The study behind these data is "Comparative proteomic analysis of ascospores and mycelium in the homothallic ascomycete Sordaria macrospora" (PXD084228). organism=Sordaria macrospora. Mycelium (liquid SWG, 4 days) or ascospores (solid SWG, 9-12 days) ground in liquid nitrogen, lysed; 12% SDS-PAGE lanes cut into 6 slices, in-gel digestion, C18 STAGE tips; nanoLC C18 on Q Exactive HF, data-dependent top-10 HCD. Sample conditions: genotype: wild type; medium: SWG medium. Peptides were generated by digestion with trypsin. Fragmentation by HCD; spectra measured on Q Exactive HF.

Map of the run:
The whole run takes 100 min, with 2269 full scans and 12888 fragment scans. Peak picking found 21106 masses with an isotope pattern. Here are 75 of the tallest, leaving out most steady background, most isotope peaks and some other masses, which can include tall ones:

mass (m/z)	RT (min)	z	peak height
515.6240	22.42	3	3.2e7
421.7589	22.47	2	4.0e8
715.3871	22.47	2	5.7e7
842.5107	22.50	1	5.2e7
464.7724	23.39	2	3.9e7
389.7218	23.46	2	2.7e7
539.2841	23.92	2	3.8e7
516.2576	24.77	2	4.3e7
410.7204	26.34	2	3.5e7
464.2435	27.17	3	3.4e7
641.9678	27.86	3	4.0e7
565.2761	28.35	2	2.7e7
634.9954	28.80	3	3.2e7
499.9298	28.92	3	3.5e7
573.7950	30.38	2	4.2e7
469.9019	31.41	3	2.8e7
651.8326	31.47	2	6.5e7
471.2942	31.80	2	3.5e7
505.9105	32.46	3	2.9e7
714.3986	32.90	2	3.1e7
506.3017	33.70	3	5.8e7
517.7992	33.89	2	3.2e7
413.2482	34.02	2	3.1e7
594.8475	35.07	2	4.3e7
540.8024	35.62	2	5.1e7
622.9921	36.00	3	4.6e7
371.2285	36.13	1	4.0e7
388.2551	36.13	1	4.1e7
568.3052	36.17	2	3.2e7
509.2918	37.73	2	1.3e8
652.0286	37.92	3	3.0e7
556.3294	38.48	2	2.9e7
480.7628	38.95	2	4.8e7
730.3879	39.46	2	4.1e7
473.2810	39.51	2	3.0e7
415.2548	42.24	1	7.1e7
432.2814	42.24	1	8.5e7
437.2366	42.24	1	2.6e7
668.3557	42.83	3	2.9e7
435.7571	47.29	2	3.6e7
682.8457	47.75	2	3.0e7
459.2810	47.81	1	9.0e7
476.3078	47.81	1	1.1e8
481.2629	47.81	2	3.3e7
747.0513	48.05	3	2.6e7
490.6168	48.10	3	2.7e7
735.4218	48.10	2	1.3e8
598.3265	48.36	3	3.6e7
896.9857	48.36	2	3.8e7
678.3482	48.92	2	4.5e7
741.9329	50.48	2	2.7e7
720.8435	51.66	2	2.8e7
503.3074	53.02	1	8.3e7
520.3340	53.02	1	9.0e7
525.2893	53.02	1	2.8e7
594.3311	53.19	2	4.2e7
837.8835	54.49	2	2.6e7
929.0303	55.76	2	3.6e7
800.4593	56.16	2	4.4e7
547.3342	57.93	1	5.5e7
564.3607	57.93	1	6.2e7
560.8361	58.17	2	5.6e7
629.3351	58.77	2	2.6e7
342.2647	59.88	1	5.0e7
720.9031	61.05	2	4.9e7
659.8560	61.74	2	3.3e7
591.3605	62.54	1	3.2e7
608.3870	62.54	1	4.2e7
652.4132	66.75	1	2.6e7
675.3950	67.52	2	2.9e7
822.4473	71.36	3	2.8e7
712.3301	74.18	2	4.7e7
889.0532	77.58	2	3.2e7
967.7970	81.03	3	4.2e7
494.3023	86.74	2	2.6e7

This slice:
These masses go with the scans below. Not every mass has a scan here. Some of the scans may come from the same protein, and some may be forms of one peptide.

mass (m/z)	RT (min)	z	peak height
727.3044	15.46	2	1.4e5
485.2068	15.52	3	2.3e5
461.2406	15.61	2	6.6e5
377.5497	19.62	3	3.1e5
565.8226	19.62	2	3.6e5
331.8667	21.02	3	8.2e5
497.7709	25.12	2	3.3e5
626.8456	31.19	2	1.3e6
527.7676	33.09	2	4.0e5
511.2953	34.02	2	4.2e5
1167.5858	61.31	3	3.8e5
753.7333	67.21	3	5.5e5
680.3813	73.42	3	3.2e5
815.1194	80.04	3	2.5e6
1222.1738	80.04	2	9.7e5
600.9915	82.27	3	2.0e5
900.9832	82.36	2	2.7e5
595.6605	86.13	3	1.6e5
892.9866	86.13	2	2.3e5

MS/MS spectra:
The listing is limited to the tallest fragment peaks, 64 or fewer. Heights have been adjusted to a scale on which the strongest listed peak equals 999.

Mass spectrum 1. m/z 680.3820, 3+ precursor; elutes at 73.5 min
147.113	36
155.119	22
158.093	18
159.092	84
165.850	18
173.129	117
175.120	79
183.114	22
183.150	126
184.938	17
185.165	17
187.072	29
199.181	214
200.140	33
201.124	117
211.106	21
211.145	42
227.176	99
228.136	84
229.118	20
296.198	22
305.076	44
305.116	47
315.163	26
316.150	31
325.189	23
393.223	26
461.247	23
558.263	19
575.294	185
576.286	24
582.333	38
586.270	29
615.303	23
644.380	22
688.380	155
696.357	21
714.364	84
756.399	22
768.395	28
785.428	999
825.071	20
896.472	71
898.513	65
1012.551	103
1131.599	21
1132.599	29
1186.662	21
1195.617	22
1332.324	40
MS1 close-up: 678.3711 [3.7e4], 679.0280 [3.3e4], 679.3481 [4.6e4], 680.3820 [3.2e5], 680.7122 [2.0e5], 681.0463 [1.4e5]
Sequence: LLGESDVLSLNLPLNANTR (very high, 99%)
Interpreted peaks: 158.093 y1-NH3, 173.129 int LS-CO, 175.120 y1, 183.114 int LS-H2O, 183.150 int LP-CO, 187.072 int GE, 199.181 a2, 200.140 int LN-CO, 201.124 int LS, 211.145 int LP, 227.176 b2, 228.136 int LN, 325.189 int NLP, 393.223 y7 2+, 461.247 y4, 558.263 y5-NH3, 575.294 y5, 615.303 b6, 688.380 y6, 696.357 b7-H2O, 714.364 b7, 768.395 y7-NH3, 785.428 y7, 896.472 b9-H2O, 898.513 y8, 1012.551 y9

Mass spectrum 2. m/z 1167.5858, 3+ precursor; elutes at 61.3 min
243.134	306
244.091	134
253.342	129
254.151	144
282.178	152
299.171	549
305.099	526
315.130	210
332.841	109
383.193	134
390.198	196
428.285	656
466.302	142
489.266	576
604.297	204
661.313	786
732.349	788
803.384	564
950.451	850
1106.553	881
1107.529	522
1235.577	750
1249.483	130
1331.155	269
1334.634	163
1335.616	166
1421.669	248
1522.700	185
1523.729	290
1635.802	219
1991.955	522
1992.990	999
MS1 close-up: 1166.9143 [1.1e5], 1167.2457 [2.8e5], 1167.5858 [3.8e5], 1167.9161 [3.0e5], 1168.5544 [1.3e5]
Sequence: GQLETDSEGYVVTKPGTTLTSVEGVFAAGDVQDK via the M+2 peak (high, 90%)
Interpreted peaks: 243.134 int LE, 244.091 int QD, 299.171 b3, 315.130 int AAGD, 390.198 y3, 428.285 int VVTK, 489.266 y4, 604.297 y5, 661.313 y6, 732.349 y7, 803.384 y8, 950.451 y9, 1106.553 y11, 1235.577 y12, 1334.634 y13, 1421.669 y14, 1522.700 y15, 1635.802 y16, 1991.955 y20

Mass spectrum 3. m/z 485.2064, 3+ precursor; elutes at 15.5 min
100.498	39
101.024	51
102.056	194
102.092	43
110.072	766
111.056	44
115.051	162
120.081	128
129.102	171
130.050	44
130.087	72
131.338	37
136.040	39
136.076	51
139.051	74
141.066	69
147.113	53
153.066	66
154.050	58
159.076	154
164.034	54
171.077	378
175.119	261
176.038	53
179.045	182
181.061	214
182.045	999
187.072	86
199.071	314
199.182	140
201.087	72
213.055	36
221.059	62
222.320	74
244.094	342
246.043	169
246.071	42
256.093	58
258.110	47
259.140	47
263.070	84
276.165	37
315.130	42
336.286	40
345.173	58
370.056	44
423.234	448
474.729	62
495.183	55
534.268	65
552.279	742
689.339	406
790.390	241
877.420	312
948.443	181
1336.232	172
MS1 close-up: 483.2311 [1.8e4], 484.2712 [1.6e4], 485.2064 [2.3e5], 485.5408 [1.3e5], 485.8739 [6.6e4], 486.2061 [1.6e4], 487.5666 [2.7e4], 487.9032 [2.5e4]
Sequence: DM[+15.9949]GGEASTHEFTR (very high, 99%)
Interpreted peaks: 102.056 Imm-E, 110.072 Imm-H, 115.051 int GG, 120.081 Imm-F, 141.066 int AS-H2O, 159.076 int AS, 175.119 y1, 187.072 int GE, 199.071 b2-CH4SO, 201.087 int EA, 244.094 int GGE, 256.093 b3-CH4SO, 258.110 int GEA, 259.140 y2-NH3, 263.070 b2, 276.165 y2, 315.130 int GGEA, 345.173 y5 2+, 423.234 y3, 474.729 y8 2+, 534.268 y4-H2O, 552.279 y4, 689.339 y5, 790.390 y6, 877.420 y7, 948.443 y8

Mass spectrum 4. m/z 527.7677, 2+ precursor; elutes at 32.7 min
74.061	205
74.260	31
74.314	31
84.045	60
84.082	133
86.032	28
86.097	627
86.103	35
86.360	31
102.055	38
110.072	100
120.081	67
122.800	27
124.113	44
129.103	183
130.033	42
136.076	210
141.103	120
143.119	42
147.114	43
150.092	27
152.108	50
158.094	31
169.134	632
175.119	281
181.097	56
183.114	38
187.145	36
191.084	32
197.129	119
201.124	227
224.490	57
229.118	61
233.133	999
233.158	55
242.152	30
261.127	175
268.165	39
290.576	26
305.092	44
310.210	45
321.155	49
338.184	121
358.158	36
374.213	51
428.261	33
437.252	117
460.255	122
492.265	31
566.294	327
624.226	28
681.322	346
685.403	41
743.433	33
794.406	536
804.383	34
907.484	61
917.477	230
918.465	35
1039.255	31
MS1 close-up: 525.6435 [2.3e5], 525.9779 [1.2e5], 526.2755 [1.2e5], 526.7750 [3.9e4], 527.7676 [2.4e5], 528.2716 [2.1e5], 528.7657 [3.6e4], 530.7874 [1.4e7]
Sequence: M[+15.9949]ILDEVYR (very high, 99%)
Interpreted peaks: 84.045 Imm-E-H2O, 86.097 Imm-L/I, 102.055 Imm-E, 136.076 Imm-Y, 158.094 y1-NH3, 175.119 y1, 197.129 b2-CH4SO, 201.124 int LD-CO, 229.118 int LD, 233.133 a2, 261.127 b2, 321.155 y2-NH3, 338.184 y2, 374.213 b3, 437.252 y3, 566.294 y4, 681.322 y5, 794.406 y6, 907.484 y7

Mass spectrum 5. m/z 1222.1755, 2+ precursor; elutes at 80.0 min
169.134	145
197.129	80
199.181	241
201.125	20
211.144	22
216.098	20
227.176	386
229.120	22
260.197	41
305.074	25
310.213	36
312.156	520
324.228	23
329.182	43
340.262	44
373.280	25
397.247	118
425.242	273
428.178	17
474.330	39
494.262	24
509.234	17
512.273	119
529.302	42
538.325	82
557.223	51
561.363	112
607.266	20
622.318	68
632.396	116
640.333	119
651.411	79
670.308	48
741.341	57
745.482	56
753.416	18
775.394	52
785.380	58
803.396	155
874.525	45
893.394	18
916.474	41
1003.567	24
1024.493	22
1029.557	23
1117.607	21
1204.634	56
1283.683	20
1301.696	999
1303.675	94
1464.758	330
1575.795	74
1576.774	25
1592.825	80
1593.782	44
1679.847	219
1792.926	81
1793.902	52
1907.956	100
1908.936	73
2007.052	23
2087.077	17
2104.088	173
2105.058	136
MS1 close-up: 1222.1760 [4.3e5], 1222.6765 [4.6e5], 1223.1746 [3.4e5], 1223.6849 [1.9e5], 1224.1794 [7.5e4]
Sequence: ILIPVDLSQYPSNEELASTLLK (very high, 99%)
Interpreted peaks: 169.134 int PV-CO, 197.129 int PV, 199.181 a2, 201.125 int LS, 211.144 int IP, 216.098 int SQ, 227.176 b2, 229.120 int DL, 260.197 y2, 310.213 int IPV, 312.156 int PVD, 324.228 int LIP, 329.182 int LSQ, 340.262 b3, 373.280 y3, 425.242 int IPVD, 428.178 int PSNE, 474.330 y4, 512.273 int PVDLS, 557.223 int PSNEE, 561.363 y5, 632.396 y6, 640.333 int PVDLSQ, 651.411 b6, 670.308 int PSNEEL, 745.482 y7, 874.525 y8, 1003.567 y9, 1117.607 y10, 1204.634 y11, 1283.683 y12-H2O, 1301.696 y12, 1464.758 y13, 1575.795 y14-NH3, 1592.825 y14, 1679.847 y15, 1792.926 y16, 1907.956 y17, 2007.052 y18, 2087.077 y19-NH3, 2104.088 y19

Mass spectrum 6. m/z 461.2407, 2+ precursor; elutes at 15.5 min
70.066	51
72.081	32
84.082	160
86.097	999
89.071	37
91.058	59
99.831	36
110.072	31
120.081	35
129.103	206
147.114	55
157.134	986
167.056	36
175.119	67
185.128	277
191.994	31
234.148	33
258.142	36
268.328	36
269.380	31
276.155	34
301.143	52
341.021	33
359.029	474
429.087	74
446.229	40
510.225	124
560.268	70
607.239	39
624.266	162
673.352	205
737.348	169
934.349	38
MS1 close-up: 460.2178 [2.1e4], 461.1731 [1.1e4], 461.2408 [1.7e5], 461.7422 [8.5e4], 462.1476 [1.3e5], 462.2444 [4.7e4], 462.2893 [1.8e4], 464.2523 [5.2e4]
Sequence: AILNSM[+15.9949]EK (very high, 99%)
Interpreted peaks: 84.082 Imm-K-NH3, 86.097 Imm-L/I, 129.103 y1-H2O, 147.114 y1, 157.134 a2, 185.128 b2, 258.142 y2-H2O, 276.155 y2, 510.225 y4, 560.268 y5-CH4SO, 607.239 y5-NH3, 624.266 y5, 673.352 y6-CH4SO, 737.348 y6

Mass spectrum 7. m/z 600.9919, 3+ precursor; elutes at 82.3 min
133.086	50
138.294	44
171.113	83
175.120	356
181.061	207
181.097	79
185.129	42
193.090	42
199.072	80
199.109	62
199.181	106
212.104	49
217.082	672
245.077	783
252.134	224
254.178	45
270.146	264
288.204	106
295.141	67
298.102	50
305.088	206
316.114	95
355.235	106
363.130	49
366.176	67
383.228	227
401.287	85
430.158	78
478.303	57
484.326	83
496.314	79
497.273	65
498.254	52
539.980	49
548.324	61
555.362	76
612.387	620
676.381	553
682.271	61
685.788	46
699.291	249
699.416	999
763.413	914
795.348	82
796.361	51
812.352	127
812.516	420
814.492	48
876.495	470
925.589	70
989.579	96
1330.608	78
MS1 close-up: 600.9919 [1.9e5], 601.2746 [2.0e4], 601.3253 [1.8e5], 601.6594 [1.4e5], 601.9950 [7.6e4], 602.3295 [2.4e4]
Sequence: DEANPTALLLSGAM[+15.9949]LLR (very high, 99%)
Interpreted peaks: 171.113 int PT-CO, 175.120 y1, 181.097 int PT-H2O, 185.129 int AL, 199.109 int PT, 212.104 int NP, 217.082 a2, 245.077 b2, 252.134 int PTA-H2O, 270.146 int PTA, 288.204 y2, 298.102 b3-H2O, 316.114 b3, 383.228 int PTAL, 401.287 y3, 430.158 b4, 484.326 y4-CH4SO, 496.314 int PTALL, 548.324 y4, 555.362 y5-CH4SO, 612.387 y6-CH4SO, 676.381 y6, 682.271 b7-NH3, 699.291 b7, 699.416 y7-CH4SO, 763.413 y7, 795.348 b8-NH3, 876.495 y8, 925.589 y9-CH4SO, 989.579 y9

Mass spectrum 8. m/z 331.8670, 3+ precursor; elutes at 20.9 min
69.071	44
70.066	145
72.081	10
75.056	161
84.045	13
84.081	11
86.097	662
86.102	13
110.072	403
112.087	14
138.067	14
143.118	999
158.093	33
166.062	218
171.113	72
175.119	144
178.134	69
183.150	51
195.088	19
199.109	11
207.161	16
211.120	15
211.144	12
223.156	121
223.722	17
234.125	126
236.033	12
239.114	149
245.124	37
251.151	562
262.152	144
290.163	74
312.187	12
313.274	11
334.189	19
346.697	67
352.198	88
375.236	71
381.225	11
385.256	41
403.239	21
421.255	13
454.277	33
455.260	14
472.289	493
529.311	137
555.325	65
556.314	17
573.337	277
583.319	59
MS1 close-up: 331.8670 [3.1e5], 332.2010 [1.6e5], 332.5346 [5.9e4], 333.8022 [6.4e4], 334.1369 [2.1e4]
Sequence: GILHTPISR (very high, 99%)
Interpreted peaks: 70.066 Imm-P, 86.097 Imm-L/I, 110.072 Imm-H, 112.087 Imm-R-NH3, 143.118 a2, 158.093 y1-NH3, 171.113 b2, 175.119 y1, 183.150 int PI-CO, 199.109 int TP, 211.120 int HT-CO, 211.144 int PI, 223.156 int LH-CO, 239.114 int HT, 245.124 y2-NH3, 251.151 int LH, 262.152 y2, 334.189 int LHT-H2O, 346.697 y6-H2O 2+, 352.198 int LHT, 375.236 y3, 421.255 b4, 454.277 y4-H2O, 455.260 y4-NH3, 472.289 y4, 555.325 y5-H2O, 556.314 y5-NH3, 573.337 y5

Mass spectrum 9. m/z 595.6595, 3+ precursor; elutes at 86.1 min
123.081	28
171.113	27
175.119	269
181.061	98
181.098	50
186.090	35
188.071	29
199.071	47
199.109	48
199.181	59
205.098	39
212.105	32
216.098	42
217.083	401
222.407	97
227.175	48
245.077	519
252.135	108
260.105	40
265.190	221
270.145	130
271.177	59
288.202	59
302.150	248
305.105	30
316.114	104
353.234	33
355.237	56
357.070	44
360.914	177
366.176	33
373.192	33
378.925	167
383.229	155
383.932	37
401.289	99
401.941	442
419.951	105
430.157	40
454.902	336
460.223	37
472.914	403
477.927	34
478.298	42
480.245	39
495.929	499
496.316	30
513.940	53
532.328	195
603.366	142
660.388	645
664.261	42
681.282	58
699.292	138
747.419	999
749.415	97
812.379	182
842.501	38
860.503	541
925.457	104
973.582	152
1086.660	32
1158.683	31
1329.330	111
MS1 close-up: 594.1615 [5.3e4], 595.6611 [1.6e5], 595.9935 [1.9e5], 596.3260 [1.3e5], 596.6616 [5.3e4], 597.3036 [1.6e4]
Against scan 7, this peptide measures about 16.00 Da lighter. Shared peaks include that scan's b2, b3, b4, b7, y1, y2 and y3. Moved by the same mass: that scan's y4 to 532.328, y6 to 660.388, y7 to 747.419, y8 to 860.503, y9 to 973.582.
Sequence: DEANPTALLLSGAMLLR (very high, 99%)
Interpreted peaks: 171.113 int PT-CO, 175.119 y1, 181.098 int PT-H2O, 199.109 int PT, 199.181 int LL-CO, 212.105 int NP, 216.098 int SGA, 217.083 a2, 227.175 int LL, 245.077 b2, 252.135 int PTA-H2O, 260.105 int GAM, 270.145 int PTA, 271.177 y2-NH3, 288.202 y2, 316.114 b3, 373.192 int GAML, 383.229 int PTAL, 401.289 y3, 430.157 b4, 496.316 int PTALL, 532.328 y4, 603.366 y5, 660.388 y6, 681.282 b7-H2O, 699.292 b7, 747.419 y7, 812.379 b8, 860.503 y8, 925.457 b9, 973.582 y9, 1086.660 y10

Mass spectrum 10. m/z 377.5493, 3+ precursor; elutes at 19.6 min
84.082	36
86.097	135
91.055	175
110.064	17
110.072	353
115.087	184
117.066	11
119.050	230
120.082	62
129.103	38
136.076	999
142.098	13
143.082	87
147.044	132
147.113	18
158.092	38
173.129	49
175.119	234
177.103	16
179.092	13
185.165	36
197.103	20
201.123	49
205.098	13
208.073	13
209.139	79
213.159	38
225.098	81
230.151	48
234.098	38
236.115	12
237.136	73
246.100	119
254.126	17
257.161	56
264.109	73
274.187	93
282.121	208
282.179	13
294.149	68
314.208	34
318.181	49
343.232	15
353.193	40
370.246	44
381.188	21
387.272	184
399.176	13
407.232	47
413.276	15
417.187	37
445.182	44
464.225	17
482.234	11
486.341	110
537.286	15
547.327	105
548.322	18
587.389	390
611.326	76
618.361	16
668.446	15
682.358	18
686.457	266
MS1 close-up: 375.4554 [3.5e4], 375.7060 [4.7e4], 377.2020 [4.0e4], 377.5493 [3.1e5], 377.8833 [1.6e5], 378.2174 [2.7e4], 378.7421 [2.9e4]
Sequence: YGSHVTVLVR (very high, 99%)
Interpreted peaks: 86.097 Imm-L/I, 110.072 Imm-H, 136.076 Imm-Y, 158.092 y1-NH3, 173.129 int VT-CO, 175.119 y1, 185.165 int VL-CO, 197.103 int SH-CO, 201.123 int VT, 209.139 int HV-CO, 213.159 int VL, 225.098 int SH, 237.136 int HV, 257.161 y2-NH3, 264.109 int GSH-H2O, 274.187 y2, 282.121 int GSH, 314.208 int TVL, 370.246 y3-NH3, 381.188 int GSHV, 387.272 y3, 413.276 int VTVL, 417.187 a4, 445.182 b4, 486.341 y4, 587.389 y5, 668.446 y6-H2O, 686.457 y6

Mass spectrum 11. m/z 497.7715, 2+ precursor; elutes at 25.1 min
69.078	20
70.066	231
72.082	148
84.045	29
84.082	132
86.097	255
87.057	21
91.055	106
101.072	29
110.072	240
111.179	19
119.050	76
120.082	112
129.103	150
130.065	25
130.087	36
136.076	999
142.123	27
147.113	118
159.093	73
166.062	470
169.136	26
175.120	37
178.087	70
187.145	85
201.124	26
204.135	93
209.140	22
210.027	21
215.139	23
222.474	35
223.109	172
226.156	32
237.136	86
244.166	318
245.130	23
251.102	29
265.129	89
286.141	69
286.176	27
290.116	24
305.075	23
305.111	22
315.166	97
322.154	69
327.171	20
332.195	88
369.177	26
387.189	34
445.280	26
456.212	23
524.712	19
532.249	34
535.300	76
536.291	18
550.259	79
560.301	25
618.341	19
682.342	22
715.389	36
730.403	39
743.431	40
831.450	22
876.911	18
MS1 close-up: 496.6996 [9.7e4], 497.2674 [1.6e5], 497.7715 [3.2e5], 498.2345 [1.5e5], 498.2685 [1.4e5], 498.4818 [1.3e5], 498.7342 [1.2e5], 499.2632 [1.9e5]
Sequence: [+27.9949]-HVGLDIQGK (high, 90%)
Interpreted peaks: 72.082 Imm-V, 84.045 Imm-Q-NH3, 84.082 Imm-K-NH3, 86.097 Imm-L/I, 101.072 Imm-Q, 110.072 Imm-H, 129.103 y1-H2O, 130.087 y1-NH3, 147.113 y1, 166.062 b1, 204.135 y2, 237.136 a2, 265.129 b2, 286.141 int GLD, 315.166 y3-NH3, 322.154 b3, 332.195 y3, 445.280 y4, 532.249 b5-H2O, 550.259 b5, 560.301 y5, 730.403 y7

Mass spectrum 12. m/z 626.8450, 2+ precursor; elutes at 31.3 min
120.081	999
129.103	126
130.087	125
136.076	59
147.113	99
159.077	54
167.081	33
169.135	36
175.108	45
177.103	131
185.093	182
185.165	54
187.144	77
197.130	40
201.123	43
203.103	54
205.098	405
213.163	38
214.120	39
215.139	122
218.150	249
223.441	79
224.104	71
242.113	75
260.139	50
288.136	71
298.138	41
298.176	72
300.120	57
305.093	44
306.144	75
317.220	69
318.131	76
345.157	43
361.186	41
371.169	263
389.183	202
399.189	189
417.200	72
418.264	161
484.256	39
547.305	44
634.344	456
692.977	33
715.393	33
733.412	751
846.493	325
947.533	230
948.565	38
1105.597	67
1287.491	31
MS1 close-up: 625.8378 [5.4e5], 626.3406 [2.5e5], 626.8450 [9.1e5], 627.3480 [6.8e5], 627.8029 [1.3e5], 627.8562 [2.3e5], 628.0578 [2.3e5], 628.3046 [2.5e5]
Sequence: FGTTIVSETVAK (very high, 99%)
Interpreted peaks: 120.081 Imm-F, 129.103 y1-H2O, 130.087 y1-NH3, 147.113 y1, 159.077 int GT, 175.108 int TT-CO, 177.103 a2, 185.093 int TT-H2O, 187.144 int TI-CO, 197.130 int TI-H2O, 201.123 y2-NH3, 203.103 int TT, 205.098 b2, 215.139 int TI, 218.150 y2, 288.136 b3-H2O, 300.120 int SET-H2O, 306.144 b3, 317.220 y3, 318.131 int SET, 389.183 b4-H2O, 417.200 int VSET, 418.264 y4, 547.305 y5, 634.344 y6, 715.393 y7-H2O, 733.412 y7, 846.493 y8, 947.533 y9, 1105.597 y11

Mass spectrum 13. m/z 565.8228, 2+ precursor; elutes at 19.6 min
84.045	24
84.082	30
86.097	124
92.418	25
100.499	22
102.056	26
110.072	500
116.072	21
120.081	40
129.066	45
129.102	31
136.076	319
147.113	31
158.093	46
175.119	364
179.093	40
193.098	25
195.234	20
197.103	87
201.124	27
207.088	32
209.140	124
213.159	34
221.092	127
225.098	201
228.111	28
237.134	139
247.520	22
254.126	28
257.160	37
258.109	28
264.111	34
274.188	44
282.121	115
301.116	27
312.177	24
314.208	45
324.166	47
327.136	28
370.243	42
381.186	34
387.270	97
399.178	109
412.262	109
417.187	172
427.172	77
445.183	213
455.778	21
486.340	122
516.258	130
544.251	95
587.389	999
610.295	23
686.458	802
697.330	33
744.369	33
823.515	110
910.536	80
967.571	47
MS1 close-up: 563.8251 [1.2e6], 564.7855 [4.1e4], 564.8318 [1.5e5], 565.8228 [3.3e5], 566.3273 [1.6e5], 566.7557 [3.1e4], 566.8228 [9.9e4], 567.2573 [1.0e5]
Same neutral mass as scan 10, in a different charge state and at about the same time. Shared peaks include that scan's b4, y1, y2, y3, y4, y5 and y6.
Sequence: YGSHVTVLVR (very high, 99%)
Interpreted peaks: 86.097 Imm-L/I, 110.072 Imm-H, 136.076 Imm-Y, 158.093 y1-NH3, 175.119 y1, 193.098 a2, 197.103 int SH-CO, 201.124 int VT, 207.088 int SH-H2O, 209.140 int HV-CO, 213.159 int VL, 221.092 b2, 225.098 int SH, 237.134 int HV, 257.160 y2-NH3, 264.111 int GSH-H2O, 274.188 y2, 282.121 int GSH, 314.208 int TVL, 324.166 int SHV, 370.243 y3-NH3, 381.186 int GSHV, 387.270 y3, 412.262 y7 2+, 417.187 a4, 427.172 b4-H2O, 445.183 b4, 455.778 y8 2+, 486.340 y4, 516.258 a5, 544.251 b5, 587.389 y5, 686.458 y6, 744.369 b7, 823.515 y7, 967.571 y9

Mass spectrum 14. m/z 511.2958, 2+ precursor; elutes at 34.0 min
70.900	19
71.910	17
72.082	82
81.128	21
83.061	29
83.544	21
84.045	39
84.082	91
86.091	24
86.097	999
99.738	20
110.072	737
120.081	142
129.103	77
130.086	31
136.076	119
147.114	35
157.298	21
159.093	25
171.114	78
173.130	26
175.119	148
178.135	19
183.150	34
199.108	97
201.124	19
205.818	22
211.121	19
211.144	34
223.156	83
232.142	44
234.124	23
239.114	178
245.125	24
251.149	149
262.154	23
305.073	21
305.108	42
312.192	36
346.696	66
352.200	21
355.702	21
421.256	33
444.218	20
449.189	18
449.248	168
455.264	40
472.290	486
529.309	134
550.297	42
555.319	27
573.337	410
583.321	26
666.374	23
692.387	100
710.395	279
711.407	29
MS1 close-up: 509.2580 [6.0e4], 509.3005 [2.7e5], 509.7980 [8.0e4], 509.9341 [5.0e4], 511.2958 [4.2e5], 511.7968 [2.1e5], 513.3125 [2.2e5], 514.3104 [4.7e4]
Against scan 8, this peptide measures about 28.00 Da heavier. Recurring here: scan 8's y1, y2, y4 and y5. Moved by the same mass: that scan's b2 to 199.108, b4 to 449.248.
Sequence: [+27.9949]-GILHTPISR (high, 85%)
Interpreted peaks: 86.097 Imm-L/I, 110.072 Imm-H, 171.114 a2, 173.130 int IS-CO, 175.119 y1, 183.150 int PI-CO, 199.108 b2, 201.124 int IS, 211.121 int HT-CO, 211.144 int PI, 223.156 int LH-CO, 239.114 int HT, 245.125 y2-NH3, 251.149 int LH, 262.154 y2, 312.192 b3, 346.696 y6-H2O 2+, 352.200 int LHT, 355.702 y6 2+, 421.256 a4, 449.248 b4, 455.264 y4-NH3, 472.290 y4, 550.297 b5, 573.337 y5, 692.387 y6-H2O, 710.395 y6

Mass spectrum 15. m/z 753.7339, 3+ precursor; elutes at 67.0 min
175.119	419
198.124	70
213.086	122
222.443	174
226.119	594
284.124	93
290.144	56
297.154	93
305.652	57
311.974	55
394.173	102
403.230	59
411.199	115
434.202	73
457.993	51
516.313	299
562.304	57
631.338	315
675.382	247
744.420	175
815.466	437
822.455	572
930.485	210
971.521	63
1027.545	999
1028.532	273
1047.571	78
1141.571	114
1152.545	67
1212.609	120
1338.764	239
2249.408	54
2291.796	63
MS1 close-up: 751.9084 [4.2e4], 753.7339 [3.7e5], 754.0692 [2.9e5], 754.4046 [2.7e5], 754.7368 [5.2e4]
Sequence: KSFQALFPQANPDALDLLDR (very high, 99%)
Interpreted peaks: 175.119 y1, 198.124 b2-H2O, 213.086 int PD, 226.119 int PQ, 284.124 int PDA, 290.144 y2, 297.154 int PQA, 403.230 y3, 411.199 int PQAN, 434.202 int SFQA, 516.313 y4, 562.304 b5, 631.338 y5, 675.382 b6, 744.420 y6, 815.466 y7, 822.455 b7, 930.485 y8, 1027.545 y9, 1047.571 b9, 1141.571 y10, 1212.609 y11

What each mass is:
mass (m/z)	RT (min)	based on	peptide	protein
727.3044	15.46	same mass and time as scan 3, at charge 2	DM[+15.9949]GGEASTHEFTR	Isocitrate dehydrogenase [NAD] subunit 1, mitochondrial (A0A8S8ZN47)
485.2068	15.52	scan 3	DM[+15.9949]GGEASTHEFTR	Isocitrate dehydrogenase [NAD] subunit 1, mitochondrial (A0A8S8ZN47)
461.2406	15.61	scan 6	AILNSM[+15.9949]EK	Isocitrate dehydrogenase [NAD] subunit 1, mitochondrial (A0A8S8ZN47)
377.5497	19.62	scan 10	YGSHVTVLVR	Thioredoxin reductase (A0A8S9A557)
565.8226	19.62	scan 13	YGSHVTVLVR	Thioredoxin reductase (A0A8S9A557)
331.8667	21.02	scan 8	GILHTPISR	Isocitrate dehydrogenase [NAD] subunit 1, mitochondrial (A0A8S8ZN47)
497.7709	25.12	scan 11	[+27.9949]-HVGLDIQGK	Isocitrate dehydrogenase [NAD] subunit 1, mitochondrial (A0A8S8ZN47)
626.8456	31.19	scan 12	FGTTIVSETVAK	Thioredoxin reductase (A0A8S9A557)
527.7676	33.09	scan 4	M[+15.9949]ILDEVYR	mak1
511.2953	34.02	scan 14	[+27.9949]-GILHTPISR	Isocitrate dehydrogenase [NAD] subunit 1, mitochondrial (A0A8S8ZN47)
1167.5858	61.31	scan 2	GQLETDSEGYVVTKPGTTLTSVEGVFAAGDVQDK via the M+2 peak	Thioredoxin reductase (A0A8S9A557)
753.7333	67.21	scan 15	KSFQALFPQANPDALDLLDR	mak1
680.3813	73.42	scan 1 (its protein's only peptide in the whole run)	LLGESDVLSLNLPLNANTR	Glyoxylate reductase (A0A8S8ZVV4) (rests on one peptide)
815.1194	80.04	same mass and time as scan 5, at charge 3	ILIPVDLSQYPSNEELASTLLK	acl2
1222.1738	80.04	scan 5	ILIPVDLSQYPSNEELASTLLK	acl2
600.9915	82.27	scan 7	DEANPTALLLSGAM[+15.9949]LLR	Isocitrate dehydrogenase [NAD] subunit 1, mitochondrial (A0A8S8ZN47)
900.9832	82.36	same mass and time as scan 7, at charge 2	DEANPTALLLSGAM[+15.9949]LLR	Isocitrate dehydrogenase [NAD] subunit 1, mitochondrial (A0A8S8ZN47)
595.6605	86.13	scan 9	DEANPTALLLSGAMLLR	Isocitrate dehydrogenase [NAD] subunit 1, mitochondrial (A0A8S8ZN47)
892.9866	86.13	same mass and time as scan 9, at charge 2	DEANPTALLLSGAMLLR	Isocitrate dehydrogenase [NAD] subunit 1, mitochondrial (A0A8S8ZN47)

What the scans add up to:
- Scans 2, 10, 12 and 13: 3 peptides of Thioredoxin reductase (SMACR_01623, A0A8S9A557). These scans cover residues 77-88, 174-183 and 258-291 of its 334 residues.
- Scans 3, 6, 7, 8, 9, 11 and 14: 5 peptides of Isocitrate dehydrogenase [NAD] subunit 1, mitochondrial (SMACR_01458, A0A8S8ZN47). These scans cover residues 115-123, 310-335 and 363-383 of its 385 residues.
- Scans 4 and 15: 2 peptides of Mitogen-activated protein kinase (mak1, A0A8S8ZXR9). These scans cover residues 274-293 and 346-353 of its 413 residues.